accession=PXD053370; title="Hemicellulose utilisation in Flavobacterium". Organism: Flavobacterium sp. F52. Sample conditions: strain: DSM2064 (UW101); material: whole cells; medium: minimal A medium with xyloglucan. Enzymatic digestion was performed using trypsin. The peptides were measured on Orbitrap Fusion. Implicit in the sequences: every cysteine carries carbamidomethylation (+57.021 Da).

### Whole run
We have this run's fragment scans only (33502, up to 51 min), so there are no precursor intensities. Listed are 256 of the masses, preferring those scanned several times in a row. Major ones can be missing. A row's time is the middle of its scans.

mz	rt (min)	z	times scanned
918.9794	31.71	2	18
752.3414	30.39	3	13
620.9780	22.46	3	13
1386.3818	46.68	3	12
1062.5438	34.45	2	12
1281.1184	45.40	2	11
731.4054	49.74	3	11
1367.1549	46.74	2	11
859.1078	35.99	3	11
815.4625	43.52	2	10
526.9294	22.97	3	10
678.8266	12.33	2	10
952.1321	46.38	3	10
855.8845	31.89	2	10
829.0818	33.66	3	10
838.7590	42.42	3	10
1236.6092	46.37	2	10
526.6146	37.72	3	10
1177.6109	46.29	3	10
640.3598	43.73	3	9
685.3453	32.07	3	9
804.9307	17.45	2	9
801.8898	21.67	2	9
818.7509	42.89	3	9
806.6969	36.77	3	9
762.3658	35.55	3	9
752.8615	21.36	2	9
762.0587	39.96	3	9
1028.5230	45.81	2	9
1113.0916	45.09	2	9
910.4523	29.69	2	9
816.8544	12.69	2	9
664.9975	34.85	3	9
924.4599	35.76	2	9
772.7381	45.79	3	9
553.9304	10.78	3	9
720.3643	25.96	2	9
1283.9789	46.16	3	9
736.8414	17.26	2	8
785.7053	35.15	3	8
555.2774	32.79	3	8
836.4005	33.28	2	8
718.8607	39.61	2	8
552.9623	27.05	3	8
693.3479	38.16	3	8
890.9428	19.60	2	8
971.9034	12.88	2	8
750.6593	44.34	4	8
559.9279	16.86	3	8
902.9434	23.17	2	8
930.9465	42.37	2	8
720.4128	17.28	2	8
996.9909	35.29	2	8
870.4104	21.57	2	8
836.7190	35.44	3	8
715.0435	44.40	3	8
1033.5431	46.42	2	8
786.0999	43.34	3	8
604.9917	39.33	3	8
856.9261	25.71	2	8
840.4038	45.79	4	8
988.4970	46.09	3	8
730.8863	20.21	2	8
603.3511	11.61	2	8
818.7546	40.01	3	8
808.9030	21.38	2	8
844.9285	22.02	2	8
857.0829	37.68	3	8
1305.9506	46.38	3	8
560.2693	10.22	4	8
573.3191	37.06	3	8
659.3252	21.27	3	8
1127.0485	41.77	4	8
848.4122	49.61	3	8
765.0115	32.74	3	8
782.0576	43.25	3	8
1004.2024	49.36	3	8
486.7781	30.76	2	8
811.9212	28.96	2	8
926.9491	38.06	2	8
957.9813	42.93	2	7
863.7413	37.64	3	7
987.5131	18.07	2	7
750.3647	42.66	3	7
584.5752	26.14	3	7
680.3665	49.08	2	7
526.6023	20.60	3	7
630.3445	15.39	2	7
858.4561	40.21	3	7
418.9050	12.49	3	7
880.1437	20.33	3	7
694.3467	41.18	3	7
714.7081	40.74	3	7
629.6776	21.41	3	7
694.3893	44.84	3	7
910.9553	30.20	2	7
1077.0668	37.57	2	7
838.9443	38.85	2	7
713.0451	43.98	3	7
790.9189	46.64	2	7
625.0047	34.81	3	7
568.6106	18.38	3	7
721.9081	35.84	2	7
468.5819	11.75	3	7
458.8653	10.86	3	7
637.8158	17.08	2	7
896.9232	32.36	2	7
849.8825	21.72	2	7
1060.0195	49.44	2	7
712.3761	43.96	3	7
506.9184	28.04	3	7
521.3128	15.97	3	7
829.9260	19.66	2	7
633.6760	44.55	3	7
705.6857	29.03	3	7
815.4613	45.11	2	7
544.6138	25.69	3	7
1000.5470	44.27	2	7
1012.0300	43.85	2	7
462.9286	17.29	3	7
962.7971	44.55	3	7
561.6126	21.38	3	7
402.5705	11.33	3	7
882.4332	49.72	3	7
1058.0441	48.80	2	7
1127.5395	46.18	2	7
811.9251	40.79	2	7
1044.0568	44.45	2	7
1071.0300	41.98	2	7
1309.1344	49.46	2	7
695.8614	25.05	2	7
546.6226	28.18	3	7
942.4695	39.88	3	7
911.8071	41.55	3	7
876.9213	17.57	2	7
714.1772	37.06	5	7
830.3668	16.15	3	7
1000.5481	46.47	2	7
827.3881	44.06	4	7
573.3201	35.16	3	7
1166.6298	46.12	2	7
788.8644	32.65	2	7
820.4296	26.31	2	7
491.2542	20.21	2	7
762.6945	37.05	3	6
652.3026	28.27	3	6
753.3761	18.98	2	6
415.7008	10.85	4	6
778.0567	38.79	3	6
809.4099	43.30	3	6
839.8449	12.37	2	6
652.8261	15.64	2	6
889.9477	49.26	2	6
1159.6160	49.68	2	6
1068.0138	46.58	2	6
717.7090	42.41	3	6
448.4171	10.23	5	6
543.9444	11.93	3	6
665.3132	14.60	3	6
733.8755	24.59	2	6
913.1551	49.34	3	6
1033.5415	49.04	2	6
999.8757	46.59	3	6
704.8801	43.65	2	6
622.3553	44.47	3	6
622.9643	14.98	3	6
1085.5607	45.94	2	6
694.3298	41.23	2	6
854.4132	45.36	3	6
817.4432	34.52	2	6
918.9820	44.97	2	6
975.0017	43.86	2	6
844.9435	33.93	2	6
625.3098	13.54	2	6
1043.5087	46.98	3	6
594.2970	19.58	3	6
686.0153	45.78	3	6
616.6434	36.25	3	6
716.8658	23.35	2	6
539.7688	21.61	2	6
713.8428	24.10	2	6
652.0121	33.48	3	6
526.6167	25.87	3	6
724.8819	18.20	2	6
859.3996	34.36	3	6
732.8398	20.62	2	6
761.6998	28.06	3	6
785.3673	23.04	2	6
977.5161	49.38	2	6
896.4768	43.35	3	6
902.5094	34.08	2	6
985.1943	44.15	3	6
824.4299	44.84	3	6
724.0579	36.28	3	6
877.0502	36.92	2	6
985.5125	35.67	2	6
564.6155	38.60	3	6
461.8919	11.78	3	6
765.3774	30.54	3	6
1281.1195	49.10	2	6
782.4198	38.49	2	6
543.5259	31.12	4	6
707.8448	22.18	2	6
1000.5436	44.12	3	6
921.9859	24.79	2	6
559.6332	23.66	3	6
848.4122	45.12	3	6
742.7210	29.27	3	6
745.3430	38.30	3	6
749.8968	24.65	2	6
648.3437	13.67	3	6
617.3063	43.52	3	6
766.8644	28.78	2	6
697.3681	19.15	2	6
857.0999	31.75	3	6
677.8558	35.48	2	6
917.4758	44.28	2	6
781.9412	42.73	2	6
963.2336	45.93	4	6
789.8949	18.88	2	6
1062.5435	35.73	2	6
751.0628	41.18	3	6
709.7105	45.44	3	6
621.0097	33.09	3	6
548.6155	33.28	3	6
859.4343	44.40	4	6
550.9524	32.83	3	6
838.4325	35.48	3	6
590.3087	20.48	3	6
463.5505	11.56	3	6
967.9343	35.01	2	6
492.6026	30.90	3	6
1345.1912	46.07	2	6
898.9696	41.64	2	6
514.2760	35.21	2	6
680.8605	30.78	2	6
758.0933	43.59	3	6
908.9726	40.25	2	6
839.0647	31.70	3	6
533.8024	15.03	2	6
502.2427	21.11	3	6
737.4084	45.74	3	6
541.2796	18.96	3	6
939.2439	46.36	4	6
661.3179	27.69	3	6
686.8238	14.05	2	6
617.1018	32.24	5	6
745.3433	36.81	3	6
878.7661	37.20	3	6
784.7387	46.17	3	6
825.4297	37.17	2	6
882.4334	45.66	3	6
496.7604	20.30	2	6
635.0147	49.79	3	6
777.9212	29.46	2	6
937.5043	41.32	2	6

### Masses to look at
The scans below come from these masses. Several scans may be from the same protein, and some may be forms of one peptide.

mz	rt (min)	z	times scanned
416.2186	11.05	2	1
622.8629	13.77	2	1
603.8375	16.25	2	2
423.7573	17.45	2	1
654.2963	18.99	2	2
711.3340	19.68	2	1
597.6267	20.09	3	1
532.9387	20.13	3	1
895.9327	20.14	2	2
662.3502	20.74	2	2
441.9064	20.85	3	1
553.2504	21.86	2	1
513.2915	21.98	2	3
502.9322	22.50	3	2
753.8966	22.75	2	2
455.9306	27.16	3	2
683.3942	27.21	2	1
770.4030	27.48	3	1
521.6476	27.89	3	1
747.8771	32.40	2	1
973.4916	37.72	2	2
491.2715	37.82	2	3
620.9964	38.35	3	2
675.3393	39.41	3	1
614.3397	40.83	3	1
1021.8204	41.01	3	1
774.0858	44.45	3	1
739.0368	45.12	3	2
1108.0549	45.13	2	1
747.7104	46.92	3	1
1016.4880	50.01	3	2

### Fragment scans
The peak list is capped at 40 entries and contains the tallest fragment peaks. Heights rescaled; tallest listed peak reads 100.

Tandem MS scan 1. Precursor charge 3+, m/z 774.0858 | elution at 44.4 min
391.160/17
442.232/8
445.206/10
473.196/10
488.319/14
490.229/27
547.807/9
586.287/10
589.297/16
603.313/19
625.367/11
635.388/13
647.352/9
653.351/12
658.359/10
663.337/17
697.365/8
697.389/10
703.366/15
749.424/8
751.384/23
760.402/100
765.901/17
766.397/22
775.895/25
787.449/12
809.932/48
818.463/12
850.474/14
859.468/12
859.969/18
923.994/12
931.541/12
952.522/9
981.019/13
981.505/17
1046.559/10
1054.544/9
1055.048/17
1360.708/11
Sequence: unassigned

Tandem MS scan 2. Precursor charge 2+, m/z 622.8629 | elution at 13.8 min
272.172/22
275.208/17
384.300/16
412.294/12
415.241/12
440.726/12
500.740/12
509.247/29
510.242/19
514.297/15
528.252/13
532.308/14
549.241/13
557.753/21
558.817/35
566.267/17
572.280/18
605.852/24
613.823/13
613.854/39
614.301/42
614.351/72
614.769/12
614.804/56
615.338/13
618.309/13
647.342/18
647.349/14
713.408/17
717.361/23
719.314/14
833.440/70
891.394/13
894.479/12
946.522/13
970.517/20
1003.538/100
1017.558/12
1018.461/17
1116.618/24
Sequence: KLGISVDEQKK
P(correct): 99%
Fragment ions:
272.172/22 [?]
275.208/17 [y2]
384.300/16 [?]
412.294/12 [b4]
415.241/12 [?]
440.726/12 [?]
500.740/12 [?]
509.247/29 [?]
510.242/19 [?]
514.297/15 [y4-H2O]
528.252/13 [?]
532.308/14 [y4]
549.241/13 [?]
557.753/21 [?]
558.817/35 [y10(2+)]
566.267/17 [?]
572.280/18 [?]
605.852/24 [?]
613.823/13 [?]
613.854/39 [precursor-H2O(2+)]
614.301/42 [?]
614.351/72 [precursor-NH3(2+)]
614.769/12 [?]
614.804/56 [?]
615.338/13 [?]
618.309/13 [?]
647.342/18 [y5]
647.349/14 [?]
713.408/17 [b7]
717.361/23 [?]
719.314/14 [?]
833.440/70 [y7]
891.394/13 [?]
894.479/12 [?]
946.522/13 [y8]
970.517/20 [b9]
1003.538/100 [y9]
1017.558/12 [?]
1018.461/17 [?]
1116.618/24 [y10]

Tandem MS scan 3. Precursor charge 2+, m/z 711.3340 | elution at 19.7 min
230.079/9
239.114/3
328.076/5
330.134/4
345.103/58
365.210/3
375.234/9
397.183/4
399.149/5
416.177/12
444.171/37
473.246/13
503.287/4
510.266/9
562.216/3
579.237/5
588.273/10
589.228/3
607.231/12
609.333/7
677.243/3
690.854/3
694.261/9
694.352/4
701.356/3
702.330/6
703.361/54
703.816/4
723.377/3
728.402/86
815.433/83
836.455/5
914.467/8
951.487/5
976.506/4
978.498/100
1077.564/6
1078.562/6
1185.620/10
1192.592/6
Sequence: NDDVYSPQQSIR
P(correct): 99%
Fragment ions:
230.079/9 [b2]
239.114/3 [?]
328.076/5 [b3-NH3]
330.134/4 [?]
345.103/58 [b3]
365.210/3 [?]
375.234/9 [y3]
397.183/4 [?]
399.149/5 [?]
416.177/12 [a4]
444.171/37 [b4]
473.246/13 [?]
503.287/4 [y4]
510.266/9 [?]
562.216/3 [?]
579.237/5 [a5]
588.273/10 [?]
589.228/3 [b5-H2O]
607.231/12 [b5]
609.333/7 [?]
677.243/3 [b6-NH3]
690.854/3 [?]
694.261/9 [b6]
694.352/4 [?]
701.356/3 [?]
702.330/6 [precursor-H2O(2+)]
703.361/54 [?]
703.816/4 [?]
723.377/3 [?]
728.402/86 [y6]
815.433/83 [y7]
836.455/5 [?]
914.467/8 [?]
951.487/5 [?]
976.506/4 [?]
978.498/100 [y8]
1077.564/6 [y9]
1078.562/6 [y9 iso1]
1185.620/10 [?]
1192.592/6 [y10]

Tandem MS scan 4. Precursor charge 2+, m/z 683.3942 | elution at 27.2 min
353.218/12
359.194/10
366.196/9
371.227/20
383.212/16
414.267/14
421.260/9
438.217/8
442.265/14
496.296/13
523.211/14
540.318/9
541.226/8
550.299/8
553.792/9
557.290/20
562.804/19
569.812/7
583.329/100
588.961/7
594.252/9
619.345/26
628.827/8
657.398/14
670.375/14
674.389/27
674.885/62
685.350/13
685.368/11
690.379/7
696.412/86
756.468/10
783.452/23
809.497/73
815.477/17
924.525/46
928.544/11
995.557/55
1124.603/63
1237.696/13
Sequence: KLEADLISIAHR
P(correct): 99%
From: Uncharacterized protein (BB050_01936, A0AAC9CZZ7, Flavobacterium anhuiense)
Fragment ions:
353.218/12 [b3-H2O]
359.194/10 [?]
366.196/9 [?]
371.227/20 [b3]
383.212/16 [y3]
414.267/14 [a4]
421.260/9 [?]
438.217/8 [?]
442.265/14 [b4]
496.296/13 [y4]
523.211/14 [?]
540.318/9 [?]
541.226/8 [?]
550.299/8 [?]
553.792/9 [?]
557.290/20 [b5]
562.804/19 [y10(2+)]
569.812/7 [?]
583.329/100 [y5]
588.961/7 [?]
594.252/9 [?]
619.345/26 [y11(2+)]
628.827/8 [?]
657.398/14 [?]
670.375/14 [b6]
674.389/27 [precursor-H2O(2+)]
674.885/62 [precursor-NH3(2+)]
685.350/13 [?]
685.368/11 [?]
690.379/7 [?]
696.412/86 [y6]
756.468/10 [?]
783.452/23 [b7]
809.497/73 [y7]
815.477/17 [?]
924.525/46 [y8]
928.544/11 [?]
995.557/55 [y9]
1124.603/63 [y10]
1237.696/13 [y11]

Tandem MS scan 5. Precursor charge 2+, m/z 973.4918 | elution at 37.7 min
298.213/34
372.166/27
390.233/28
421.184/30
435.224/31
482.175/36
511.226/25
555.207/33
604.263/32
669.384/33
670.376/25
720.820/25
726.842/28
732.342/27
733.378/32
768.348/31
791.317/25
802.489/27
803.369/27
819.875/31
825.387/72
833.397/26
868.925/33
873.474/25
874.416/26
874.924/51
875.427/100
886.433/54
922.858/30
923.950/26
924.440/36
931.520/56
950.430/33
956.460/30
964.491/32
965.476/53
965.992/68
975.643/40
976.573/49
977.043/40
Sequence: VVVIEEVYEGEYFKDK
P(correct): 99%
From: Phosphatidylserine decarboxylase (NU08_3853, A0A444VTY4, Flavobacterium anhuiense)
Fragment ions:
298.213/34 [b3]
372.166/27 [?]
390.233/28 [y3]
421.184/30 [?]
435.224/31 [?]
482.175/36 [?]
511.226/25 [?]
555.207/33 [?]
604.263/32 [?]
669.384/33 [b6]
670.376/25 [?]
720.820/25 [?]
726.842/28 [?]
732.342/27 [?]
733.378/32 [?]
768.348/31 [y12(2+)]
791.317/25 [?]
802.489/27 [?]
803.369/27 [?]
819.875/31 [?]
825.387/72 [?]
833.397/26 [?]
868.925/33 [?]
873.474/25 [?]
874.416/26 [y14(2+)]
874.924/51 [y14(2+) iso1]
875.427/100 [y14(2+) iso2]
886.433/54 [y7]
922.858/30 [?]
923.950/26 [y15(2+)]
924.440/36 [?]
931.520/56 [b8]
950.430/33 [?]
956.460/30 [?]
964.491/32 [precursor-H2O(2+)]
965.476/53 [?]
965.992/68 [?]
975.643/40 [?]
976.573/49 [?]
977.043/40 [?]

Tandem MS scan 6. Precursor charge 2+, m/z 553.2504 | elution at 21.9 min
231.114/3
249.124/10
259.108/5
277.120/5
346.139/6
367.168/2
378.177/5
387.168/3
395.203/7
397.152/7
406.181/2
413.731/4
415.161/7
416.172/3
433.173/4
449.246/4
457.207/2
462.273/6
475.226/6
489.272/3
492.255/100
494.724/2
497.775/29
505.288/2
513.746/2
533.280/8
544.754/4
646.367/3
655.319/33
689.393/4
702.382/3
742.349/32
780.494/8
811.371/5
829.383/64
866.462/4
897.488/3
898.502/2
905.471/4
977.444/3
Sequence: EFSSYPYGR
P(correct): 99%
Fragment ions:
231.114/3 [?]
249.124/10 [a2]
259.108/5 [b2-H2O]
277.120/5 [b2]
346.139/6 [b3-H2O]
367.168/2 [?]
378.177/5 [y3-NH3]
387.168/3 [?]
395.203/7 [y3]
397.152/7 [?]
406.181/2 [?]
413.731/4 [?]
415.161/7 [?]
416.172/3 [?]
433.173/4 [b4-H2O]
449.246/4 [?]
457.207/2 [?]
462.273/6 [?]
475.226/6 [y4-NH3]
489.272/3 [?]
492.255/100 [y4]
494.724/2 [?]
497.775/29 [?]
505.288/2 [?]
513.746/2 [?]
533.280/8 [?]
544.754/4 [?]
646.367/3 [?]
655.319/33 [y5]
689.393/4 [?]
702.382/3 [?]
742.349/32 [y6]
780.494/8 [?]
811.371/5 [y7-H2O]
829.383/64 [y7]
866.462/4 [?]
897.488/3 [?]
898.502/2 [?]
905.471/4 [?]
977.444/3 [?]

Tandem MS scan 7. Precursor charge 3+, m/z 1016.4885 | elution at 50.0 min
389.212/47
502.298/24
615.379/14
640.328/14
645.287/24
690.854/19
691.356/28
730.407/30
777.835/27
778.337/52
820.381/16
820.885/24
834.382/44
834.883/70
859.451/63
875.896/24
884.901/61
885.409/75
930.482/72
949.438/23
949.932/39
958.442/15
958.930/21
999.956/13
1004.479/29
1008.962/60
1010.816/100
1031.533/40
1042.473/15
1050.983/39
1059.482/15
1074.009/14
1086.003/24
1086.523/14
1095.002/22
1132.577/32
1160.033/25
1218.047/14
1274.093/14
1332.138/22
Sequence: VGVMEEGTVVHDGDEITFTTAEDIIGNAK
P(correct): 90%
Fragment ions:
389.212/47 [y4]
502.298/24 [y5]
615.379/14 [y6]
640.328/14 [y12(2+)]
645.287/24 [b6]
690.854/19 [y13(2+)]
691.356/28 [y13(2+) iso1]
730.407/30 [y7]
777.835/27 [b15(2+)]
778.337/52 [?]
820.381/16 [?]
820.885/24 [?]
834.382/44 [b16(2+)]
834.883/70 [b16(2+) iso1]
859.451/63 [y8]
875.896/24 [b17-H2O(2+)]
884.901/61 [b17(2+)]
885.409/75 [b17(2+) iso1]
930.482/72 [y9]
949.438/23 [b18-H2O(2+)]
949.932/39 [b18-H2O(2+) iso1]
958.442/15 [b18(2+)]
958.930/21 [?]
999.956/13 [b19-H2O(2+)]
1004.479/29 [?]
1008.962/60 [b19(2+)]
1010.816/100 [precursor-NH3(3+)]
1031.533/40 [y10]
1042.473/15 [?]
1050.983/39 [?]
1059.482/15 [b20(2+)]
1074.009/14 [?]
1086.003/24 [b21-H2O(2+)]
1086.523/14 [?]
1095.002/22 [b21(2+)]
1132.577/32 [y11]
1160.033/25 [?]
1218.047/14 [?]
1274.093/14 [?]
1332.138/22 [?]

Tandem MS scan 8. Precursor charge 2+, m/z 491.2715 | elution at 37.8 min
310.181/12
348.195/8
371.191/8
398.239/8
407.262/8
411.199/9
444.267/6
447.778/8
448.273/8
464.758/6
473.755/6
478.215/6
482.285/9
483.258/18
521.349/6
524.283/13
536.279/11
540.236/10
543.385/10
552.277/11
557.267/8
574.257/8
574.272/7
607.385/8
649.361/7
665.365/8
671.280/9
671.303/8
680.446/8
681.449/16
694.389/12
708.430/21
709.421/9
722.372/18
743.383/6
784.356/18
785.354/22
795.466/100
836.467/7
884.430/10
Sequence: WSTSLFLK
P(correct): 95%
From: Vitamin B12 transporter BtuB (btuB_8, A0AAC9D2A5, Flavobacterium anhuiense)
Fragment ions:
310.181/12 [?]
348.195/8 [internal SLF]
371.191/8 [?]
398.239/8 [y7(2+)]
407.262/8 [y3]
411.199/9 [?]
444.267/6 [?]
447.778/8 [?]
448.273/8 [?]
464.758/6 [?]
473.755/6 [?]
478.215/6 [?]
482.285/9 [?]
483.258/18 [?]
521.349/6 [?]
524.283/13 [?]
536.279/11 [?]
540.236/10 [?]
543.385/10 [?]
552.277/11 [?]
557.267/8 [b5-H2O]
574.257/8 [?]
574.272/7 [?]
607.385/8 [y5]
649.361/7 [?]
665.365/8 [?]
671.280/9 [?]
671.303/8 [?]
680.446/8 [?]
681.449/16 [?]
694.389/12 [?]
708.430/21 [y6]
709.421/9 [?]
722.372/18 [?]
743.383/6 [?]
784.356/18 [?]
785.354/22 [?]
795.466/100 [y7]
836.467/7 [?]
884.430/10 [?]

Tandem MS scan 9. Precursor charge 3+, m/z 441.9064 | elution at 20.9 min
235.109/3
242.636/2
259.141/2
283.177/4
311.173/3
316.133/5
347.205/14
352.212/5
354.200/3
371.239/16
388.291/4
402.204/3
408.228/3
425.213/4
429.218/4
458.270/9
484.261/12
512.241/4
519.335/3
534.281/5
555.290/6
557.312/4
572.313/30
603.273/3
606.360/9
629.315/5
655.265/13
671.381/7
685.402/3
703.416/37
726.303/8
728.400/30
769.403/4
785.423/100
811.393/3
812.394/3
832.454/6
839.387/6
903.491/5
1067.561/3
Sequence: TGVYAEPSMLKK
P(correct): 90%
Fragment ions:
235.109/3 [?]
242.636/2 [?]
259.141/2 [?]
283.177/4 [?]
311.173/3 [?]
316.133/5 [?]
347.205/14 [?]
352.212/5 [y6(2+)]
354.200/3 [?]
371.239/16 [?]
388.291/4 [y3]
402.204/3 [?]
408.228/3 [y7-NH3(2+)]
425.213/4 [?]
429.218/4 [?]
458.270/9 [?]
484.261/12 [?]
512.241/4 [?]
519.335/3 [y4]
534.281/5 [?]
555.290/6 [?]
557.312/4 [?]
572.313/30 [?]
603.273/3 [b6-H2O]
606.360/9 [y5]
629.315/5 [?]
655.265/13 [?]
671.381/7 [?]
685.402/3 [y6-H2O]
703.416/37 [y6]
726.303/8 [?]
728.400/30 [?]
769.403/4 [?]
785.423/100 [?]
811.393/3 [?]
812.394/3 [?]
832.454/6 [y7]
839.387/6 [?]
903.491/5 [y8]
1067.561/3 [?]

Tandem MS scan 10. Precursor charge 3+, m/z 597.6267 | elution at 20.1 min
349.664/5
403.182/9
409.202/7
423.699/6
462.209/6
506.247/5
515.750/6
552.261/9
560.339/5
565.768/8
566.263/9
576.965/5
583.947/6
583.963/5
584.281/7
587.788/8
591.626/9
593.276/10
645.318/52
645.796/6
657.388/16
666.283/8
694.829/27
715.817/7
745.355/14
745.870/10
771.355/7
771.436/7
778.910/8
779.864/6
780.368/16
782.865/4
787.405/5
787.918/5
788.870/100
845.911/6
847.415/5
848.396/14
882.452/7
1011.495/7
Sequence: TISTVDYESHQHFVK
P(correct): 90%
Fragment ions:
349.664/5 [?]
403.182/9 [internal HQH]
409.202/7 [?]
423.699/6 [?]
462.209/6 [?]
506.247/5 [y8(2+)]
515.750/6 [?]
552.261/9 [?]
560.339/5 [?]
565.768/8 [?]
566.263/9 [?]
576.965/5 [?]
583.947/6 [?]
583.963/5 [?]
584.281/7 [?]
587.788/8 [y9(2+)]
591.626/9 [precursor-H2O(3+)]
593.276/10 [?]
645.318/52 [?]
645.796/6 [?]
657.388/16 [?]
666.283/8 [?]
694.829/27 [y11(2+)]
715.817/7 [?]
745.355/14 [y12(2+)]
745.870/10 [?]
771.355/7 [?]
771.436/7 [?]
778.910/8 [?]
779.864/6 [y13-H2O(2+)]
780.368/16 [b7]
782.865/4 [?]
787.405/5 [?]
787.918/5 [?]
788.870/100 [y13(2+)]
845.911/6 [?]
847.415/5 [?]
848.396/14 [?]
882.452/7 [y7]
1011.495/7 [y8]

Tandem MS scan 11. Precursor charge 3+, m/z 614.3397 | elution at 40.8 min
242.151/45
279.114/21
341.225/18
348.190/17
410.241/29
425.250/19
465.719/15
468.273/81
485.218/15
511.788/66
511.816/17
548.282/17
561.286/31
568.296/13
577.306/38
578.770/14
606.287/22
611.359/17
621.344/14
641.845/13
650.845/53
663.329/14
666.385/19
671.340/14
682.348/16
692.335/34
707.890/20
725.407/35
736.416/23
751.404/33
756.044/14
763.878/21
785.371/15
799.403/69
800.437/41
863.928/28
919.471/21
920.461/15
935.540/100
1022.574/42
Sequence: LQVSIFMSPINVHVTR
P(correct): 99%
From: Phosphatidylserine decarboxylase (NU08_3853, A0A444VTY4, Flavobacterium anhuiense)
Fragment ions:
242.151/45 [b2]
279.114/21 [internal FM]
341.225/18 [b3]
348.190/17 [internal SIF]
410.241/29 [b4-H2O]
425.250/19 [?]
465.719/15 [?]
468.273/81 [y8(2+)]
485.218/15 [?]
511.788/66 [y9(2+)]
511.816/17 [?]
548.282/17 [?]
561.286/31 [?]
568.296/13 [y10-H2O(2+)]
577.306/38 [y10(2+)]
578.770/14 [?]
606.287/22 [?]
611.359/17 [y5]
621.344/14 [?]
641.845/13 [y11-H2O(2+)]
650.845/53 [y11(2+)]
663.329/14 [?]
666.385/19 [?]
671.340/14 [?]
682.348/16 [?]
692.335/34 [?]
707.890/20 [?]
725.407/35 [y6]
736.416/23 [?]
751.404/33 [?]
756.044/14 [?]
763.878/21 [?]
785.371/15 [?]
799.403/69 [?]
800.437/41 [y14(2+)]
863.928/28 [?]
919.471/21 [?]
920.461/15 [?]
935.540/100 [y8]
1022.574/42 [y9]

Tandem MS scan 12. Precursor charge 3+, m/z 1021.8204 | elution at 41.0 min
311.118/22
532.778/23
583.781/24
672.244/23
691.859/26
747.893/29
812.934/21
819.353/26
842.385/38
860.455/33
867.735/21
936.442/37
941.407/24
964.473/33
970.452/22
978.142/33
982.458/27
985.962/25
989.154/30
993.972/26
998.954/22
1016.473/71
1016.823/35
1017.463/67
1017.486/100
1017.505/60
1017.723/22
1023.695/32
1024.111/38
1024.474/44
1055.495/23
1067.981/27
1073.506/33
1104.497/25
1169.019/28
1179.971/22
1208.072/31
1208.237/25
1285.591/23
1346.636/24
Sequence: VGVM[Oxidation]EEGTVVHDGDEITFTTAEDIIGNAK
P(correct): 60%
Fragment ions:
311.118/22 [?]
532.778/23 [?]
583.781/24 [?]
672.244/23 [?]
691.859/26 [?]
747.893/29 [?]
812.934/21 [?]
819.353/26 [b8]
842.385/38 [b16(2+)]
860.455/33 [?]
867.735/21 [?]
936.442/37 [?]
941.407/24 [?]
964.473/33 [?]
970.452/22 [?]
978.142/33 [?]
982.458/27 [?]
985.962/25 [?]
989.154/30 [?]
993.972/26 [?]
998.954/22 [?]
1016.473/71 [?]
1016.823/35 [?]
1017.463/67 [?]
1017.486/100 [b10]
1017.505/60 [?]
1017.723/22 [?]
1023.695/32 [?]
1024.111/38 [?]
1024.474/44 [?]
1055.495/23 [?]
1067.981/27 [?]
1073.506/33 [y20(2+)]
1104.497/25 [?]
1169.019/28 [?]
1179.971/22 [?]
1208.072/31 [?]
1208.237/25 [?]
1285.591/23 [?]
1346.636/24 [?]

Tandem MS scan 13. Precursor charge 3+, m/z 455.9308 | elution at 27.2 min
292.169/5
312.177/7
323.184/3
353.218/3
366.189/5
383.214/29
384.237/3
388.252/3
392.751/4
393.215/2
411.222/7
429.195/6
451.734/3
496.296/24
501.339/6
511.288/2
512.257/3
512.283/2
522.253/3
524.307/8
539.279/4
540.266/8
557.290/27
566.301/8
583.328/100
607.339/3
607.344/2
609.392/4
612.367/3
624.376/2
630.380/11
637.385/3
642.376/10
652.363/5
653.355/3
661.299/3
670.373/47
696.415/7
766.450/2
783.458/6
The same neutral mass as scan 4, in a different charge state and at about the same time. Shared peaks include scan 4's b5, b6, b7, y3, y4, y5 and y6.
Sequence: KLEADLISIAHR
P(correct): 99%
From: Uncharacterized protein (BB050_01936, A0AAC9CZZ7, Flavobacterium anhuiense)
Fragment ions:
292.169/5 [y5(2+)]
312.177/7 [y2]
323.184/3 [?]
353.218/3 [b3-H2O]
366.189/5 [y3-NH3]
383.214/29 [y3]
384.237/3 [?]
388.252/3 [?]
392.751/4 [?]
393.215/2 [?]
411.222/7 [?]
429.195/6 [internal LEAD]
451.734/3 [?]
496.296/24 [y4]
501.339/6 [?]
511.288/2 [?]
512.257/3 [?]
512.283/2 [?]
522.253/3 [?]
524.307/8 [?]
539.279/4 [b5-H2O]
540.266/8 [b5-NH3]
557.290/27 [b5]
566.301/8 [y5-NH3]
583.328/100 [y5]
607.339/3 [?]
607.344/2 [?]
609.392/4 [?]
612.367/3 [?]
624.376/2 [?]
630.380/11 [?]
637.385/3 [?]
642.376/10 [a6]
652.363/5 [b6-H2O]
653.355/3 [b6-NH3]
661.299/3 [?]
670.373/47 [b6]
696.415/7 [y6]
766.450/2 [?]
783.458/6 [b7]

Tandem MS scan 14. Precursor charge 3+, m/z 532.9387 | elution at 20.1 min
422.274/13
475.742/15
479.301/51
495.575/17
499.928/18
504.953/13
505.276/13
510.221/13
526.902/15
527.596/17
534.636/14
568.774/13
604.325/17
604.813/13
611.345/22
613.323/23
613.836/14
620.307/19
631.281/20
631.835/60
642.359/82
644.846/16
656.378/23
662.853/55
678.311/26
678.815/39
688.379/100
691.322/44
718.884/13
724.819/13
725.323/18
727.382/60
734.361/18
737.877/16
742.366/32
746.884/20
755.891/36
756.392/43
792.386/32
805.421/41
Sequence: LKGYNTDYYGFKK
P(correct): 99%
From: Shikimate dehydrogenase (aroE, A0AAC9D067, Flavobacterium anhuiense)
Fragment ions:
422.274/13 [y3]
475.742/15 [?]
479.301/51 [y4]
495.575/17 [?]
499.928/18 [?]
504.953/13 [?]
505.276/13 [?]
510.221/13 [?]
526.902/15 [?]
527.596/17 [?]
534.636/14 [?]
568.774/13 [?]
604.325/17 [?]
604.813/13 [?]
611.345/22 [?]
613.323/23 [?]
613.836/14 [?]
620.307/19 [?]
631.281/20 [?]
631.835/60 [?]
642.359/82 [y5]
644.846/16 [?]
656.378/23 [?]
662.853/55 [?]
678.311/26 [y11(2+)]
678.815/39 [y11(2+) iso1]
688.379/100 [?]
691.322/44 [?]
718.884/13 [?]
724.819/13 [?]
725.323/18 [?]
727.382/60 [?]
734.361/18 [?]
737.877/16 [?]
742.366/32 [y12(2+)]
746.884/20 [?]
755.891/36 [?]
756.392/43 [?]
792.386/32 [b7]
805.421/41 [y6]

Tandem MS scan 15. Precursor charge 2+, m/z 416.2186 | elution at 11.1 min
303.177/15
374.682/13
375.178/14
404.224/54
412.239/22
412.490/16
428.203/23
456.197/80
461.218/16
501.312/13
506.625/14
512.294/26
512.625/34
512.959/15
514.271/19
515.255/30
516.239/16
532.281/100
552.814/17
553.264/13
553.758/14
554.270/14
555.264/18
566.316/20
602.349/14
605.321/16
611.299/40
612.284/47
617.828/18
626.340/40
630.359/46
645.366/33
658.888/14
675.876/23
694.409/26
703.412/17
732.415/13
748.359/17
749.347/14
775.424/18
Sequence: ADIQTGAR
P(correct): 99%
From: Vitamin B12 transporter BtuB (btuB_8, A0AAC9D2A5, Flavobacterium anhuiense)
Fragment ions:
303.177/15 [y3]
374.682/13 [?]
375.178/14 [?]
404.224/54 [y4]
412.239/22 [?]
412.490/16 [?]
428.203/23 [?]
456.197/80 [?]
461.218/16 [?]
501.312/13 [?]
506.625/14 [?]
512.294/26 [?]
512.625/34 [?]
512.959/15 [?]
514.271/19 [y5-H2O]
515.255/30 [y5-NH3]
516.239/16 [?]
532.281/100 [y5]
552.814/17 [?]
553.264/13 [?]
553.758/14 [?]
554.270/14 [?]
555.264/18 [?]
566.316/20 [?]
602.349/14 [?]
605.321/16 [?]
611.299/40 [?]
612.284/47 [?]
617.828/18 [?]
626.340/40 [?]
630.359/46 [?]
645.366/33 [y6]
658.888/14 [?]
675.876/23 [?]
694.409/26 [?]
703.412/17 [?]
732.415/13 [?]
748.359/17 [?]
749.347/14 [?]
775.424/18 [?]
Probable co-eluting peptide: HGFGGVGQATHGQHNR (4+), giving b5 (456.197), b6 (555.264), y5 (611.299), y6 (748.359)

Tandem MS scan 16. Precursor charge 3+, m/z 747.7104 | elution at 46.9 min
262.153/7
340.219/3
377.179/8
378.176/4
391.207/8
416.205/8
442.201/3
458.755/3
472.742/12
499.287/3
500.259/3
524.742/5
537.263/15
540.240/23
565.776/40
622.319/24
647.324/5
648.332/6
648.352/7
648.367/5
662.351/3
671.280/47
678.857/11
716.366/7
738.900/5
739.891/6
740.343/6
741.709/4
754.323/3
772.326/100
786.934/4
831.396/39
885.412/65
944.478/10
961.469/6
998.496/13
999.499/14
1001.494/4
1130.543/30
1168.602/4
Sequence: [Delta:H(2)C(2)]-IHNPDLDIEGLLLTMYDSR
P(correct): 80%
From: Chromosome partitioning protein (soj, A0A1G5JDU8, Flavobacterium anhuiense), if the peptide is right
Fragment ions:
262.153/7 [y2]
340.219/3 [?]
377.179/8 [y3]
378.176/4 [?]
391.207/8 [b3]
416.205/8 [b7(2+)]
442.201/3 [?]
458.755/3 [?]
472.742/12 [b8(2+)]
499.287/3 [?]
500.259/3 [?]
524.742/5 [?]
537.263/15 [b9(2+)]
540.240/23 [y4]
565.776/40 [b10(2+)]
622.319/24 [b11(2+)]
647.324/5 [?]
648.332/6 [?]
648.352/7 [?]
648.367/5 [?]
662.351/3 [?]
671.280/47 [y5]
678.857/11 [b12(2+)]
716.366/7 [b6]
738.900/5 [?]
739.891/6 [?]
740.343/6 [?]
741.709/4 [precursor-H2O(3+)]
754.323/3 [y6-H2O]
772.326/100 [y6]
786.934/4 [?]
831.396/39 [b7]
885.412/65 [y7]
944.478/10 [b8]
961.469/6 [?]
998.496/13 [y8]
999.499/14 [y8 iso1]
1001.494/4 [?]
1130.543/30 [b10]
1168.602/4 [y10]

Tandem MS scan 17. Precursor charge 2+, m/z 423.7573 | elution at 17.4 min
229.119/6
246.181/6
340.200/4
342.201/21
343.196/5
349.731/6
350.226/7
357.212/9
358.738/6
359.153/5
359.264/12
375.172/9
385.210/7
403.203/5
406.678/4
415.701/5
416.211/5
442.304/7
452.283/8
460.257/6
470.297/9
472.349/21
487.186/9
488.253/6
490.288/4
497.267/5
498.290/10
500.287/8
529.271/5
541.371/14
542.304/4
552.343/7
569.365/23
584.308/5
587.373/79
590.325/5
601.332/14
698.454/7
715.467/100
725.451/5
Sequence: MKDLLVK
P(correct): 99%
From: Histone H1-like protein Hc1 (BB050_03243, A0A1G5JY70, Flavobacterium anhuiense)
Fragment ions:
229.119/6 [internal DL]
246.181/6 [y2]
340.200/4 [?]
342.201/21 [internal DLL]
343.196/5 [?]
349.731/6 [y6-NH3(2+)]
350.226/7 [?]
357.212/9 [internal KDL]
358.738/6 [?]
359.153/5 [?]
359.264/12 [y3]
375.172/9 [b3]
385.210/7 [?]
403.203/5 [?]
406.678/4 [?]
415.701/5 [?]
416.211/5 [?]
442.304/7 [?]
452.283/8 [?]
460.257/6 [a4]
470.297/9 [internal KDLL]
472.349/21 [y4]
487.186/9 [?]
488.253/6 [b4]
490.288/4 [?]
497.267/5 [?]
498.290/10 [?]
500.287/8 [?]
529.271/5 [?]
541.371/14 [?]
542.304/4 [?]
552.343/7 [?]
569.365/23 [y5-H2O]
584.308/5 [b5-NH3]
587.373/79 [y5]
590.325/5 [?]
601.332/14 [b5]
698.454/7 [?]
715.467/100 [y6]
725.451/5 [?]

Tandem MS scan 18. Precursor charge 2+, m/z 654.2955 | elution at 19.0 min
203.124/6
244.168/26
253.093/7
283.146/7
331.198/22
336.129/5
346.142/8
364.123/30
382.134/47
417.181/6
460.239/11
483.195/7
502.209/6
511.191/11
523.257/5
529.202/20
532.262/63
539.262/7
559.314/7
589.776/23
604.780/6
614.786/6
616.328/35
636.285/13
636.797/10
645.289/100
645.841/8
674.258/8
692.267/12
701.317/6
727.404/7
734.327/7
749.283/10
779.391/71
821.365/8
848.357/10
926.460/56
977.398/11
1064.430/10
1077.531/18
Sequence: EDHFYGVESPK
P(correct): 99%
Fragment ions:
203.124/6 [?]
244.168/26 [y2]
253.093/7 [internal DH]
283.146/7 [?]
331.198/22 [y3]
336.129/5 [?]
346.142/8 [?]
364.123/30 [b3-H2O]
382.134/47 [b3]
417.181/6 [?]
460.239/11 [y4]
483.195/7 [?]
502.209/6 [?]
511.191/11 [b4-H2O]
523.257/5 [y9-H2O(2+)]
529.202/20 [b4]
532.262/63 [y9(2+)]
539.262/7 [?]
559.314/7 [y5]
589.776/23 [y10(2+)]
604.780/6 [?]
614.786/6 [?]
616.328/35 [y6]
636.285/13 [?]
636.797/10 [?]
645.289/100 [precursor-H2O(2+)]
645.841/8 [?]
674.258/8 [b5-H2O]
692.267/12 [b5]
701.317/6 [?]
727.404/7 [?]
734.327/7 [?]
749.283/10 [b6]
779.391/71 [y7]
821.365/8 [?]
848.357/10 [b7]
926.460/56 [y8]
977.398/11 [b8]
1064.430/10 [b9]
1077.531/18 [?]

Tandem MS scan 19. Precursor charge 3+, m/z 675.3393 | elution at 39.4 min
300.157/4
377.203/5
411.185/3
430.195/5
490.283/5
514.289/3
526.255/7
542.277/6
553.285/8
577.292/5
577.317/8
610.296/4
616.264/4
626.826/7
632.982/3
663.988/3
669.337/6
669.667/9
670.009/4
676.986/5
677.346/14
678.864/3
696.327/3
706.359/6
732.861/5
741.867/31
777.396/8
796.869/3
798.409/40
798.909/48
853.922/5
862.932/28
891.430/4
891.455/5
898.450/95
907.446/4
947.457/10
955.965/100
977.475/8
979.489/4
Sequence: IN[Deamidated]AEIETFKAEAESLTEK
P(correct): 99%
From: Histone H1-like protein Hc1 (BB050_03243, A0A1G5JY70, Flavobacterium anhuiense)
Fragment ions:
300.157/4 [b3]
377.203/5 [y3]
411.185/3 [b4-H2O]
430.195/5 [?]
490.283/5 [y4]
514.289/3 [a5]
526.255/7 [?]
542.277/6 [b5]
553.285/8 [y10(2+)]
577.292/5 [?]
577.317/8 [y5]
610.296/4 [?]
616.264/4 [?]
626.826/7 [y11(2+)]
632.982/3 [?]
663.988/3 [?]
669.337/6 [precursor-H2O(3+)]
669.667/9 [precursor-NH3(3+)]
670.009/4 [?]
676.986/5 [?]
677.346/14 [y12(2+)]
678.864/3 [?]
696.327/3 [?]
706.359/6 [y6]
732.861/5 [y13-H2O(2+)]
741.867/31 [y13(2+)]
777.396/8 [y7]
796.869/3 [?]
798.409/40 [y14(2+)]
798.909/48 [y14(2+) iso1]
853.922/5 [y15-H2O(2+)]
862.932/28 [y15(2+)]
891.430/4 [?]
891.455/5 [?]
898.450/95 [y16(2+)]
907.446/4 [?]
947.457/10 [y17-NH3(2+)]
955.965/100 [y17(2+)]
977.475/8 [y9]
979.489/4 [?]

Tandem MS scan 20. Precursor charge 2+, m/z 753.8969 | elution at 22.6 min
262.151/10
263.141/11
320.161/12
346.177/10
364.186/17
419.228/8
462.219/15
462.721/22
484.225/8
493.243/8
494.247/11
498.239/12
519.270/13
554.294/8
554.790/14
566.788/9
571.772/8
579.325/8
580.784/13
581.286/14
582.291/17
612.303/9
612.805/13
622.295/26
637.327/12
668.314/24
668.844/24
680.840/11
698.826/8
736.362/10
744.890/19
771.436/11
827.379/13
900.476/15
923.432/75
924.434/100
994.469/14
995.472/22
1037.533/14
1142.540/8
Sequence: GILDAHEVSTHISK
P(correct): 99%
Fragment ions:
262.151/10 [?]
263.141/11 [?]
320.161/12 [?]
346.177/10 [?]
364.186/17 [?]
419.228/8 [?]
462.219/15 [?]
462.721/22 [?]
484.225/8 [?]
493.243/8 [?]
494.247/11 [?]
498.239/12 [?]
519.270/13 [y9(2+)]
554.294/8 [?]
554.790/14 [y10(2+)]
566.788/9 [?]
571.772/8 [?]
579.325/8 [?]
580.784/13 [b11(2+)]
581.286/14 [b11(2+) iso1]
582.291/17 [?]
612.303/9 [y11(2+)]
612.805/13 [y11(2+) iso1]
622.295/26 [?]
637.327/12 [b12(2+)]
668.314/24 [?]
668.844/24 [y12(2+)]
680.840/11 [b13(2+)]
698.826/8 [?]
736.362/10 [b7]
744.890/19 [precursor-H2O(2+)]
771.436/11 [y7]
827.379/13 [?]
900.476/15 [y8]
923.432/75 [?]
924.434/100 [?]
994.469/14 [?]
995.472/22 [?]
1037.533/14 [y9]
1142.540/8 [?]
Probable co-eluting peptide: YVTFAPSAPGHDSR (2+), giving y2 (262.151), b3 (364.186), b5 (582.291), y9 (923.432), y10 (994.469)

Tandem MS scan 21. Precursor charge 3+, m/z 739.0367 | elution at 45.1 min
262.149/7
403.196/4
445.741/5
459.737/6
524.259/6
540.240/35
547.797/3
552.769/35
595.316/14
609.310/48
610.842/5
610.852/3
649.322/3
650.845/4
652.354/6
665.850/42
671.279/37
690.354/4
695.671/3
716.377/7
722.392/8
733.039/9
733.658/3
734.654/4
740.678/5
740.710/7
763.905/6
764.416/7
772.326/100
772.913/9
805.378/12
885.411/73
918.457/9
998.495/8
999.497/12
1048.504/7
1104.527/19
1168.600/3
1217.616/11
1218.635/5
Sequence: IHNPDLDIEGLLLTMYDSR
P(correct): 99%
From: Chromosome partitioning protein (soj, A0A1G5JDU8, Flavobacterium anhuiense)
Fragment ions:
262.149/7 [y2]
403.196/4 [b7(2+)]
445.741/5 [?]
459.737/6 [b8(2+)]
524.259/6 [b9(2+)]
540.240/35 [y4]
547.797/3 [?]
552.769/35 [b10(2+)]
595.316/14 [?]
609.310/48 [b11(2+)]
610.842/5 [?]
610.852/3 [?]
649.322/3 [y11(2+)]
650.845/4 [?]
652.354/6 [?]
665.850/42 [b12(2+)]
671.279/37 [y5]
690.354/4 [b6]
695.671/3 [?]
716.377/7 [?]
722.392/8 [b13(2+)]
733.039/9 [precursor-H2O(3+)]
733.658/3 [?]
734.654/4 [?]
740.678/5 [?]
740.710/7 [?]
763.905/6 [b14-H2O(2+)]
764.416/7 [?]
772.326/100 [y6]
772.913/9 [b14(2+)]
805.378/12 [b7]
885.411/73 [y7]
918.457/9 [b8]
998.495/8 [y8]
999.497/12 [?]
1048.504/7 [?]
1104.527/19 [b10]
1168.600/3 [y10]
1217.616/11 [b11]
1218.635/5 [?]

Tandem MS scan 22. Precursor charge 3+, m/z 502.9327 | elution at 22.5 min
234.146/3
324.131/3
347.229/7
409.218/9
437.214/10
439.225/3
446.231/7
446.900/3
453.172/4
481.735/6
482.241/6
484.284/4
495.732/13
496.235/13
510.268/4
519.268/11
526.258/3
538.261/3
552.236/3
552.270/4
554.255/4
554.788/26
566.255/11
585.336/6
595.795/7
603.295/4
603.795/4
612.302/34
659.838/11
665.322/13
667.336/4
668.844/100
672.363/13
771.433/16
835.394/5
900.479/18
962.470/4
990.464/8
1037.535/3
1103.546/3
The same neutral mass as scan 20, in a different charge state and at about the same time. Recurring here: that scan's y7, y8, y9, y9(2+), y10(2+), y11(2+) and y12(2+).
Sequence: GILDAHEVSTHISK
P(correct): 99%
Fragment ions:
234.146/3 [y2]
324.131/3 [internal DAH]
347.229/7 [y3]
409.218/9 [b8-H2O(2+)]
437.214/10 [internal LDAH]
439.225/3 [?]
446.231/7 [y12(3+)]
446.900/3 [?]
453.172/4 [internal DAHE]
481.735/6 [?]
482.241/6 [?]
484.284/4 [y4]
495.732/13 [?]
496.235/13 [?]
510.268/4 [y9-H2O(2+)]
519.268/11 [y9(2+)]
526.258/3 [?]
538.261/3 [?]
552.236/3 [?]
552.270/4 [?]
554.255/4 [?]
554.788/26 [y10(2+)]
566.255/11 [?]
585.336/6 [y5]
595.795/7 [?]
603.295/4 [y11-H2O(2+)]
603.795/4 [y11-NH3(2+)]
612.302/34 [y11(2+)]
659.838/11 [y12-H2O(2+)]
665.322/13 [?]
667.336/4 [?]
668.844/100 [y12(2+)]
672.363/13 [y6]
771.433/16 [y7]
835.394/5 [?]
900.479/18 [y8]
962.470/4 [?]
990.464/8 [?]
1037.535/3 [y9]
1103.546/3 [?]

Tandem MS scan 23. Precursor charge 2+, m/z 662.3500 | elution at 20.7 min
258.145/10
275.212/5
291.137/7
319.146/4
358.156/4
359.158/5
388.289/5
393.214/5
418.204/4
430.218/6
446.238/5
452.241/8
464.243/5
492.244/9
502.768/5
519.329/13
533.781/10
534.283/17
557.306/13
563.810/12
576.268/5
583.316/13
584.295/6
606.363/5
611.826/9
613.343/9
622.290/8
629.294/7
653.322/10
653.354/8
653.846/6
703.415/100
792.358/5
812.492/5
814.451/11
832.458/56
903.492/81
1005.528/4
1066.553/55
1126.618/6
The same neutral mass as scan 9, at another charge and at about the same time. Shared peaks include scan 9's y3, y4, y5, y6, y7 and y8.
Sequence: TGVYAEPSMLKK
P(correct): 99%
Fragment ions:
258.145/10 [b3]
275.212/5 [?]
291.137/7 [?]
319.146/4 [?]
358.156/4 [?]
359.158/5 [?]
388.289/5 [y3]
393.214/5 [?]
418.204/4 [?]
430.218/6 [?]
446.238/5 [?]
452.241/8 [?]
464.243/5 [?]
492.244/9 [b5]
502.768/5 [?]
519.329/13 [y4]
533.781/10 [y9(2+)]
534.283/17 [?]
557.306/13 [internal PSMLK]
563.810/12 [?]
576.268/5 [?]
583.316/13 [y10(2+)]
584.295/6 [?]
606.363/5 [y5]
611.826/9 [y11(2+)]
613.343/9 [?]
622.290/8 [?]
629.294/7 [?]
653.322/10 [?]
653.354/8 [?]
653.846/6 [?]
703.415/100 [y6]
792.358/5 [?]
812.492/5 [?]
814.451/11 [y7-H2O]
832.458/56 [y7]
903.492/81 [y8]
1005.528/4 [?]
1066.553/55 [y9]
1126.618/6 [?]

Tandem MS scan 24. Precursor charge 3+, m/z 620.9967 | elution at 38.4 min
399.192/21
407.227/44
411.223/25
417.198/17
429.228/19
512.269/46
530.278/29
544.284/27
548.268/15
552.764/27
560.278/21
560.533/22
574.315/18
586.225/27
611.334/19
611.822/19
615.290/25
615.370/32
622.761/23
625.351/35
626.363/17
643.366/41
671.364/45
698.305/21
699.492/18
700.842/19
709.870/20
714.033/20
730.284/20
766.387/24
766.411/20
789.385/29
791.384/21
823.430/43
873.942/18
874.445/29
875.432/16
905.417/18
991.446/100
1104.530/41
Sequence: not identified
Part of the spectrum fits: ITDLSLILSDGSTHPYK (3+), giving y3 (407.227), b5 (530.278), y4 (544.284), b6 (643.366), y7 (789.385), y9 (991.446), y10 (1104.530)

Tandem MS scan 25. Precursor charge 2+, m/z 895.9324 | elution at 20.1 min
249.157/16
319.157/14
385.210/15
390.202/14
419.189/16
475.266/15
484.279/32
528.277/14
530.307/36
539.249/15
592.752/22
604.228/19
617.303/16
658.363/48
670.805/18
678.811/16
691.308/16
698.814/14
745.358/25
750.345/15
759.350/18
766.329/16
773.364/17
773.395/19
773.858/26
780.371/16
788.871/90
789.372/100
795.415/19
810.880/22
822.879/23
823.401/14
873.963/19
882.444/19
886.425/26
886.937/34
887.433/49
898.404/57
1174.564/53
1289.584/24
The same neutral mass as scan 10, in a different charge state and at about the same time. Recurring here: scan 10's b7, y7, y12(2+) and y13(2+).
Sequence: TISTVDYESHQHFVK
P(correct): 99%
Fragment ions:
249.157/16 [?]
319.157/14 [?]
385.210/15 [b4-H2O]
390.202/14 [?]
419.189/16 [?]
475.266/15 [?]
484.279/32 [b5-H2O]
528.277/14 [?]
530.307/36 [y4]
539.249/15 [?]
592.752/22 [?]
604.228/19 [?]
617.303/16 [b6]
658.363/48 [y5]
670.805/18 [?]
678.811/16 [?]
691.308/16 [b12-NH3(2+)]
698.814/14 [?]
745.358/25 [y12(2+)]
750.345/15 [?]
759.350/18 [?]
766.329/16 [?]
773.364/17 [b13(2+)]
773.395/19 [?]
773.858/26 [?]
780.371/16 [b7]
788.871/90 [y13(2+)]
789.372/100 [y13(2+) iso1]
795.415/19 [y6]
810.880/22 [?]
822.879/23 [b14(2+)]
823.401/14 [?]
873.963/19 [?]
882.444/19 [y7]
886.425/26 [?]
886.937/34 [precursor-H2O(2+)]
887.433/49 [precursor-NH3(2+)]
898.404/57 [?]
1174.564/53 [y9]
1289.584/24 [y10]

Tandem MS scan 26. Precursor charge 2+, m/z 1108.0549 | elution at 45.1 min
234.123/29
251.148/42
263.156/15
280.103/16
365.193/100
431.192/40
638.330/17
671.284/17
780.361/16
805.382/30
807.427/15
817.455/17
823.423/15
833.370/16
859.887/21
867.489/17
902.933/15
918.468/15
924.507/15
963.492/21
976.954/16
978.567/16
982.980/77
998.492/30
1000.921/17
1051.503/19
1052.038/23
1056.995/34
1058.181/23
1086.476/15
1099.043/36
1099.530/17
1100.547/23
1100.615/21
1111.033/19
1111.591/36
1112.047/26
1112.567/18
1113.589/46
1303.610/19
Same neutral mass as scan 21, at another charge and at about the same time. Shared peaks include that scan's b7, b8, y5 and y8.
Sequence: IHNPDLDIEGLLLTMYDSR
P(correct): 90%
From: Chromosome partitioning protein (soj, A0A1G5JDU8, Flavobacterium anhuiense)
Fragment ions:
234.123/29 [?]
251.148/42 [b2]
263.156/15 [?]
280.103/16 [?]
365.193/100 [b3]
431.192/40 [?]
638.330/17 [?]
671.284/17 [y5]
780.361/16 [?]
805.382/30 [b7]
807.427/15 [?]
817.455/17 [?]
823.423/15 [?]
833.370/16 [?]
859.887/21 [?]
867.489/17 [?]
902.933/15 [?]
918.468/15 [b8]
924.507/15 [?]
963.492/21 [?]
976.954/16 [?]
978.567/16 [?]
982.980/77 [y17(2+)]
998.492/30 [y8]
1000.921/17 [?]
1051.503/19 [y18(2+)]
1052.038/23 [?]
1056.995/34 [?]
1058.181/23 [?]
1086.476/15 [?]
1099.043/36 [precursor-H2O(2+)]
1099.530/17 [precursor-NH3(2+)]
1100.547/23 [?]
1100.615/21 [?]
1111.033/19 [?]
1111.591/36 [y9]
1112.047/26 [?]
1112.567/18 [?]
1113.589/46 [?]
1303.610/19 [?]

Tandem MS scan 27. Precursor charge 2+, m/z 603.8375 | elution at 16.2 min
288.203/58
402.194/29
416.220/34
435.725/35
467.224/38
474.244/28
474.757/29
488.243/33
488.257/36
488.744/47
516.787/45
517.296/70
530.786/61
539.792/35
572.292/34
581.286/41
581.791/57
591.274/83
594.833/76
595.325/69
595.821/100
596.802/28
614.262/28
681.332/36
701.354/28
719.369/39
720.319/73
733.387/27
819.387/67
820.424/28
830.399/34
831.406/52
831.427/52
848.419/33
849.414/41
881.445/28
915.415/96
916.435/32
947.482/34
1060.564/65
Sequence: KGEEFKEVLK
P(correct): 99%
Fragment ions:
288.203/58 [?]
402.194/29 [?]
416.220/34 [?]
435.725/35 [?]
467.224/38 [?]
474.244/28 [b8(2+)]
474.757/29 [?]
488.243/33 [?]
488.257/36 [?]
488.744/47 [?]
516.787/45 [?]
517.296/70 [?]
530.786/61 [b9(2+)]
539.792/35 [y9(2+)]
572.292/34 [?]
581.286/41 [?]
581.791/57 [?]
591.274/83 [b5]
594.833/76 [precursor-H2O(2+)]
595.325/69 [precursor-NH3(2+)]
595.821/100 [?]
596.802/28 [?]
614.262/28 [?]
681.332/36 [?]
701.354/28 [b6-H2O]
719.369/39 [b6]
720.319/73 [?]
733.387/27 [?]
819.387/67 [?]
820.424/28 [?]
830.399/34 [b7-H2O]
831.406/52 [?]
831.427/52 [?]
848.419/33 [b7]
849.414/41 [?]
881.445/28 [?]
915.415/96 [?]
916.435/32 [?]
947.482/34 [b8]
1060.564/65 [b9]

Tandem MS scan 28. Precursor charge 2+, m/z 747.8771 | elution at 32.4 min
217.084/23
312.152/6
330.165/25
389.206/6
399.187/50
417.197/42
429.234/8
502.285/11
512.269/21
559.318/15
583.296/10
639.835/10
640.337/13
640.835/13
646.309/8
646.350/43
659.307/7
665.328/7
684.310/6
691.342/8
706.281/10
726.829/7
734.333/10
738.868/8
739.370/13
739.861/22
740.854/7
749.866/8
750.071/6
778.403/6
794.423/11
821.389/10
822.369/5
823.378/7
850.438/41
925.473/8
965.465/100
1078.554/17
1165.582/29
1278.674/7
Sequence: SELSIN[Deamidated]GFSGNQIK
P(correct): 99%
From: Vitamin B12 transporter BtuB (btuB_8, A0AAC9D2A5, Flavobacterium anhuiense)
Fragment ions:
217.084/23 [b2]
312.152/6 [b3-H2O]
330.165/25 [b3]
389.206/6 [?]
399.187/50 [b4-H2O]
417.197/42 [b4]
429.234/8 [internal LSIN[Deamidated]]
502.285/11 [?]
512.269/21 [b5-H2O]
559.318/15 [y5]
583.296/10 [y11(2+)]
639.835/10 [y12(2+)]
640.337/13 [y12(2+) iso1]
640.835/13 [y12(2+) iso2]
646.309/8 [?]
646.350/43 [y6]
659.307/7 [?]
665.328/7 [?]
684.310/6 [?]
691.342/8 [?]
706.281/10 [?]
726.829/7 [?]
734.333/10 [?]
738.868/8 [precursor-H2O(2+)]
739.370/13 [precursor-H2O(2+) iso1]
739.861/22 [?]
740.854/7 [?]
749.866/8 [?]
750.071/6 [?]
778.403/6 [?]
794.423/11 [?]
821.389/10 [?]
822.369/5 [?]
823.378/7 [?]
850.438/41 [y8]
925.473/8 [?]
965.465/100 [y9]
1078.554/17 [y10]
1165.582/29 [y11]
1278.674/7 [y12]

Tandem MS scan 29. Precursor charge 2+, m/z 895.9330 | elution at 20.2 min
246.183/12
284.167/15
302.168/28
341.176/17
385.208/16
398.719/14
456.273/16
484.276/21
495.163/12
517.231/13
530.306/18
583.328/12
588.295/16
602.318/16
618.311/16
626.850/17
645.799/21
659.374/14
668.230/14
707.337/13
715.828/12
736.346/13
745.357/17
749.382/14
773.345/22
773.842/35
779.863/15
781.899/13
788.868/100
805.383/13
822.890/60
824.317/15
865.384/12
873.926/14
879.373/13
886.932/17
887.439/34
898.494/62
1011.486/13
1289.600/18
Same precursor as scan 25 and at about the same time. Recurring here: that scan's b14(2+), y4, y10, y12(2+) and y13(2+).
Sequence: TISTVDYESHQHFVK
P(correct): 99%
Fragment ions:
246.183/12 [y2]
284.167/15 [?]
302.168/28 [b3]
341.176/17 [?]
385.208/16 [b4-H2O]
398.719/14 [?]
456.273/16 [?]
484.276/21 [b5-H2O]
495.163/12 [?]
517.231/13 [?]
530.306/18 [y4]
583.328/12 [?]
588.295/16 [?]
602.318/16 [?]
618.311/16 [?]
626.850/17 [?]
645.799/21 [?]
659.374/14 [?]
668.230/14 [?]
707.337/13 [?]
715.828/12 [?]
736.346/13 [y12-H2O(2+)]
745.357/17 [y12(2+)]
749.382/14 [?]
773.345/22 [b13(2+)]
773.842/35 [b13(2+) iso1]
779.863/15 [y13-H2O(2+)]
781.899/13 [?]
788.868/100 [y13(2+)]
805.383/13 [?]
822.890/60 [b14(2+)]
824.317/15 [?]
865.384/12 [?]
873.926/14 [?]
879.373/13 [?]
886.932/17 [precursor-H2O(2+)]
887.439/34 [precursor-NH3(2+)]
898.494/62 [?]
1011.486/13 [y8]
1289.600/18 [y10]

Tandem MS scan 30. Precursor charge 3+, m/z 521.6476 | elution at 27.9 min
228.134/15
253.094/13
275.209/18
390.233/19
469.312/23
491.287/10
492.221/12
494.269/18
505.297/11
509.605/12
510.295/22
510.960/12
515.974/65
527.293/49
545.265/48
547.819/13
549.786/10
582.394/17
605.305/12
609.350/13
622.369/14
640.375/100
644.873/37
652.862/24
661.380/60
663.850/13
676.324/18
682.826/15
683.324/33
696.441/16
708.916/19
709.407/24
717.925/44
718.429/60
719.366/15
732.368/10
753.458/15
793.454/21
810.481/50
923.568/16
Sequence: KLNLLNNILHDKK
P(correct): 99%
Fragment ions:
228.134/15 [internal LN]
253.094/13 [internal HD]
275.209/18 [y2]
390.233/19 [y3]
469.312/23 [b4]
491.287/10 [?]
492.221/12 [?]
494.269/18 [internal LHDK]
505.297/11 [?]
509.605/12 [?]
510.295/22 [?]
510.960/12 [?]
515.974/65 [precursor-NH3(3+)]
527.293/49 [y4]
545.265/48 [?]
547.819/13 [y9(2+)]
549.786/10 [?]
582.394/17 [b5]
605.305/12 [?]
609.350/13 [?]
622.369/14 [y5-H2O]
640.375/100 [y5]
644.873/37 [b11(2+)]
652.862/24 [y11-NH3(2+)]
661.380/60 [y11(2+)]
663.850/13 [?]
676.324/18 [?]
682.826/15 [?]
683.324/33 [?]
696.441/16 [b6]
708.916/19 [b12(2+)]
709.407/24 [y12-NH3(2+)]
717.925/44 [y12(2+)]
718.429/60 [y12(2+) iso1]
719.366/15 [?]
732.368/10 [?]
753.458/15 [y6]
793.454/21 [b7-NH3]
810.481/50 [b7]
923.568/16 [b8]

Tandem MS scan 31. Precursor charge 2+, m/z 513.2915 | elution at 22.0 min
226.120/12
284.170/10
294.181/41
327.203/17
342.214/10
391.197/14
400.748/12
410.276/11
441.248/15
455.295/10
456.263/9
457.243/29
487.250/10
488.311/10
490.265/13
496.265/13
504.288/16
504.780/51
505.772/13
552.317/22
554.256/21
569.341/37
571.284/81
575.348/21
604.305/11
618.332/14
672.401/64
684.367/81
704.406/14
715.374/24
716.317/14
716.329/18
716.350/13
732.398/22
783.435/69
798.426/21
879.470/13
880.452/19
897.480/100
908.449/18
Sequence: KNVINYFK
P(correct): 99%
Fragment ions:
226.120/12 [b2-NH3]
284.170/10 [?]
294.181/41 [y2]
327.203/17 [internal NVI]
342.214/10 [b3]
391.197/14 [internal INY]
400.748/12 [?]
410.276/11 [?]
441.248/15 [?]
455.295/10 [b4]
456.263/9 [?]
457.243/29 [y3]
487.250/10 [?]
488.311/10 [?]
490.265/13 [internal VINY]
496.265/13 [?]
504.288/16 [precursor-H2O(2+)]
504.780/51 [precursor-NH3(2+)]
505.772/13 [?]
552.317/22 [b5-NH3]
554.256/21 [y4-NH3]
569.341/37 [b5]
571.284/81 [y4]
575.348/21 [?]
604.305/11 [?]
618.332/14 [?]
672.401/64 [?]
684.367/81 [y5]
704.406/14 [a6]
715.374/24 [b6-NH3]
716.317/14 [?]
716.329/18 [?]
716.350/13 [?]
732.398/22 [b6]
783.435/69 [y6]
798.426/21 [?]
879.470/13 [b7]
880.452/19 [y7-NH3]
897.480/100 [y7]
908.449/18 [?]

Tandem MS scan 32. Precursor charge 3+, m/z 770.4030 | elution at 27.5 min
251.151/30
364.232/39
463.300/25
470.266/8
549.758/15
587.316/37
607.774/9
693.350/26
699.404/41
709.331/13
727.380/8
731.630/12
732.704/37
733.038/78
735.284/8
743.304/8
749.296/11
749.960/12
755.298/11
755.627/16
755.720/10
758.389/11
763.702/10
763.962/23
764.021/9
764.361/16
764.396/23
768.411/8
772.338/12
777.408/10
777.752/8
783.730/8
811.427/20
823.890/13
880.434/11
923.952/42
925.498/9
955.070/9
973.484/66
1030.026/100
Sequence: IHLVSICTPN[Deamidated]SFKPTHVTEK
P(correct): 85%
Fragment ions:
251.151/30 [b2]
364.232/39 [b3]
463.300/25 [b4]
470.266/8 [y8(2+)]
549.758/15 [?]
587.316/37 [y10(2+)]
607.774/9 [?]
693.350/26 [y12(2+)]
699.404/41 [?]
709.331/13 [?]
727.380/8 [?]
731.630/12 [?]
732.704/37 [y19(3+)]
733.038/78 [y19(3+) iso1]
735.284/8 [?]
743.304/8 [?]
749.296/11 [?]
749.960/12 [?]
755.298/11 [?]
755.627/16 [?]
755.720/10 [?]
758.389/11 [?]
763.702/10 [?]
763.962/23 [?]
764.021/9 [?]
764.361/16 [?]
764.396/23 [precursor-H2O(3+)]
768.411/8 [?]
772.338/12 [?]
777.408/10 [?]
777.752/8 [?]
783.730/8 [?]
811.427/20 [y7]
823.890/13 [y14(2+)]
880.434/11 [y15(2+)]
923.952/42 [y16(2+)]
925.498/9 [?]
955.070/9 [?]
973.484/66 [y17(2+)]
1030.026/100 [y18(2+)]

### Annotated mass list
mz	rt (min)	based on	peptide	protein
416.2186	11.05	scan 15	ADIQTGAR	Vitamin B12 transporter BtuB (A0AAC9D2A5)
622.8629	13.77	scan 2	KLGISVDEQKK	-
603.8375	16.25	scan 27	KGEEFKEVLK	-
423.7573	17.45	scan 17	MKDLLVK	Histone H1-like protein Hc1 (A0A1G5JY70)
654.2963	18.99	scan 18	EDHFYGVESPK	-
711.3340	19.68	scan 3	NDDVYSPQQSIR	-
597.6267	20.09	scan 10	TISTVDYESHQHFVK	-
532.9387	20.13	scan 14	LKGYNTDYYGFKK	aroE
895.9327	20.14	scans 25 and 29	TISTVDYESHQHFVK	-
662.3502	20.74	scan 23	TGVYAEPSMLKK	-
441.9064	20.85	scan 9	TGVYAEPSMLKK	-
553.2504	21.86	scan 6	EFSSYPYGR	-
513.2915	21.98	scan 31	KNVINYFK	-
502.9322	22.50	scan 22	GILDAHEVSTHISK	-
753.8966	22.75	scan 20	GILDAHEVSTHISK	-
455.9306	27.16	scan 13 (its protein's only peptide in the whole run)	KLEADLISIAHR	Uncharacterized protein (A0AAC9CZZ7) (rests on one peptide)
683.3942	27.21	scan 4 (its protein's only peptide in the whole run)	KLEADLISIAHR	Uncharacterized protein (A0AAC9CZZ7) (rests on one peptide)
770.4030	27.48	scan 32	IHLVSICTPN[Deamidated]SFKPTHVTEK	-
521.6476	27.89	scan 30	KLNLLNNILHDKK	-
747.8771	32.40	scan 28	SELSIN[Deamidated]GFSGNQIK	Vitamin B12 transporter BtuB (A0AAC9D2A5)
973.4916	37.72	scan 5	VVVIEEVYEGEYFKDK	Phosphatidylserine decarboxylase (A0A444VTY4)
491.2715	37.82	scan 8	WSTSLFLK	Vitamin B12 transporter BtuB (A0AAC9D2A5)
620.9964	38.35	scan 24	unknown	-
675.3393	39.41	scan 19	IN[Deamidated]AEIETFKAEAESLTEK	Histone H1-like protein Hc1 (A0A1G5JY70)
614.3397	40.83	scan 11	LQVSIFMSPINVHVTR	Phosphatidylserine decarboxylase (A0A444VTY4)
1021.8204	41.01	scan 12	VGVM[Oxidation]EEGTVVHDGDEITFTTAEDIIGNAK (uncertain)	-
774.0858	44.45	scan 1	unknown	-
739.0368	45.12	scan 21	IHNPDLDIEGLLLTMYDSR	soj
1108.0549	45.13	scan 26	IHNPDLDIEGLLLTMYDSR	soj
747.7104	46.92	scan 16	[Delta:H(2)C(2)]-IHNPDLDIEGLLLTMYDSR (uncertain)	soj, if the peptide is right
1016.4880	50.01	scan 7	VGVMEEGTVVHDGDEITFTTAEDIIGNAK	-

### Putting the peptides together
- Scans 5 and 11: 2 peptides of Phosphatidylserine decarboxylase (NU08_3853, A0A444VTY4, Flavobacterium anhuiense). These scans cover residues 74-89 and 91-106 of its 217 residues.
- Scans 8, 15 and 28: 3 peptides of Vitamin B12 transporter BtuB (btuB_8, A0AAC9D2A5, Flavobacterium anhuiense). These scans cover residues 166-179, 338-345 and 490-497 of its 796 residues.
- Scans 17 and 19: 2 peptides of Histone H1-like protein Hc1 (BB050_03243, A0A1G5JY70, Flavobacterium anhuiense). These scans cover residues 1-25 of its 58 residues.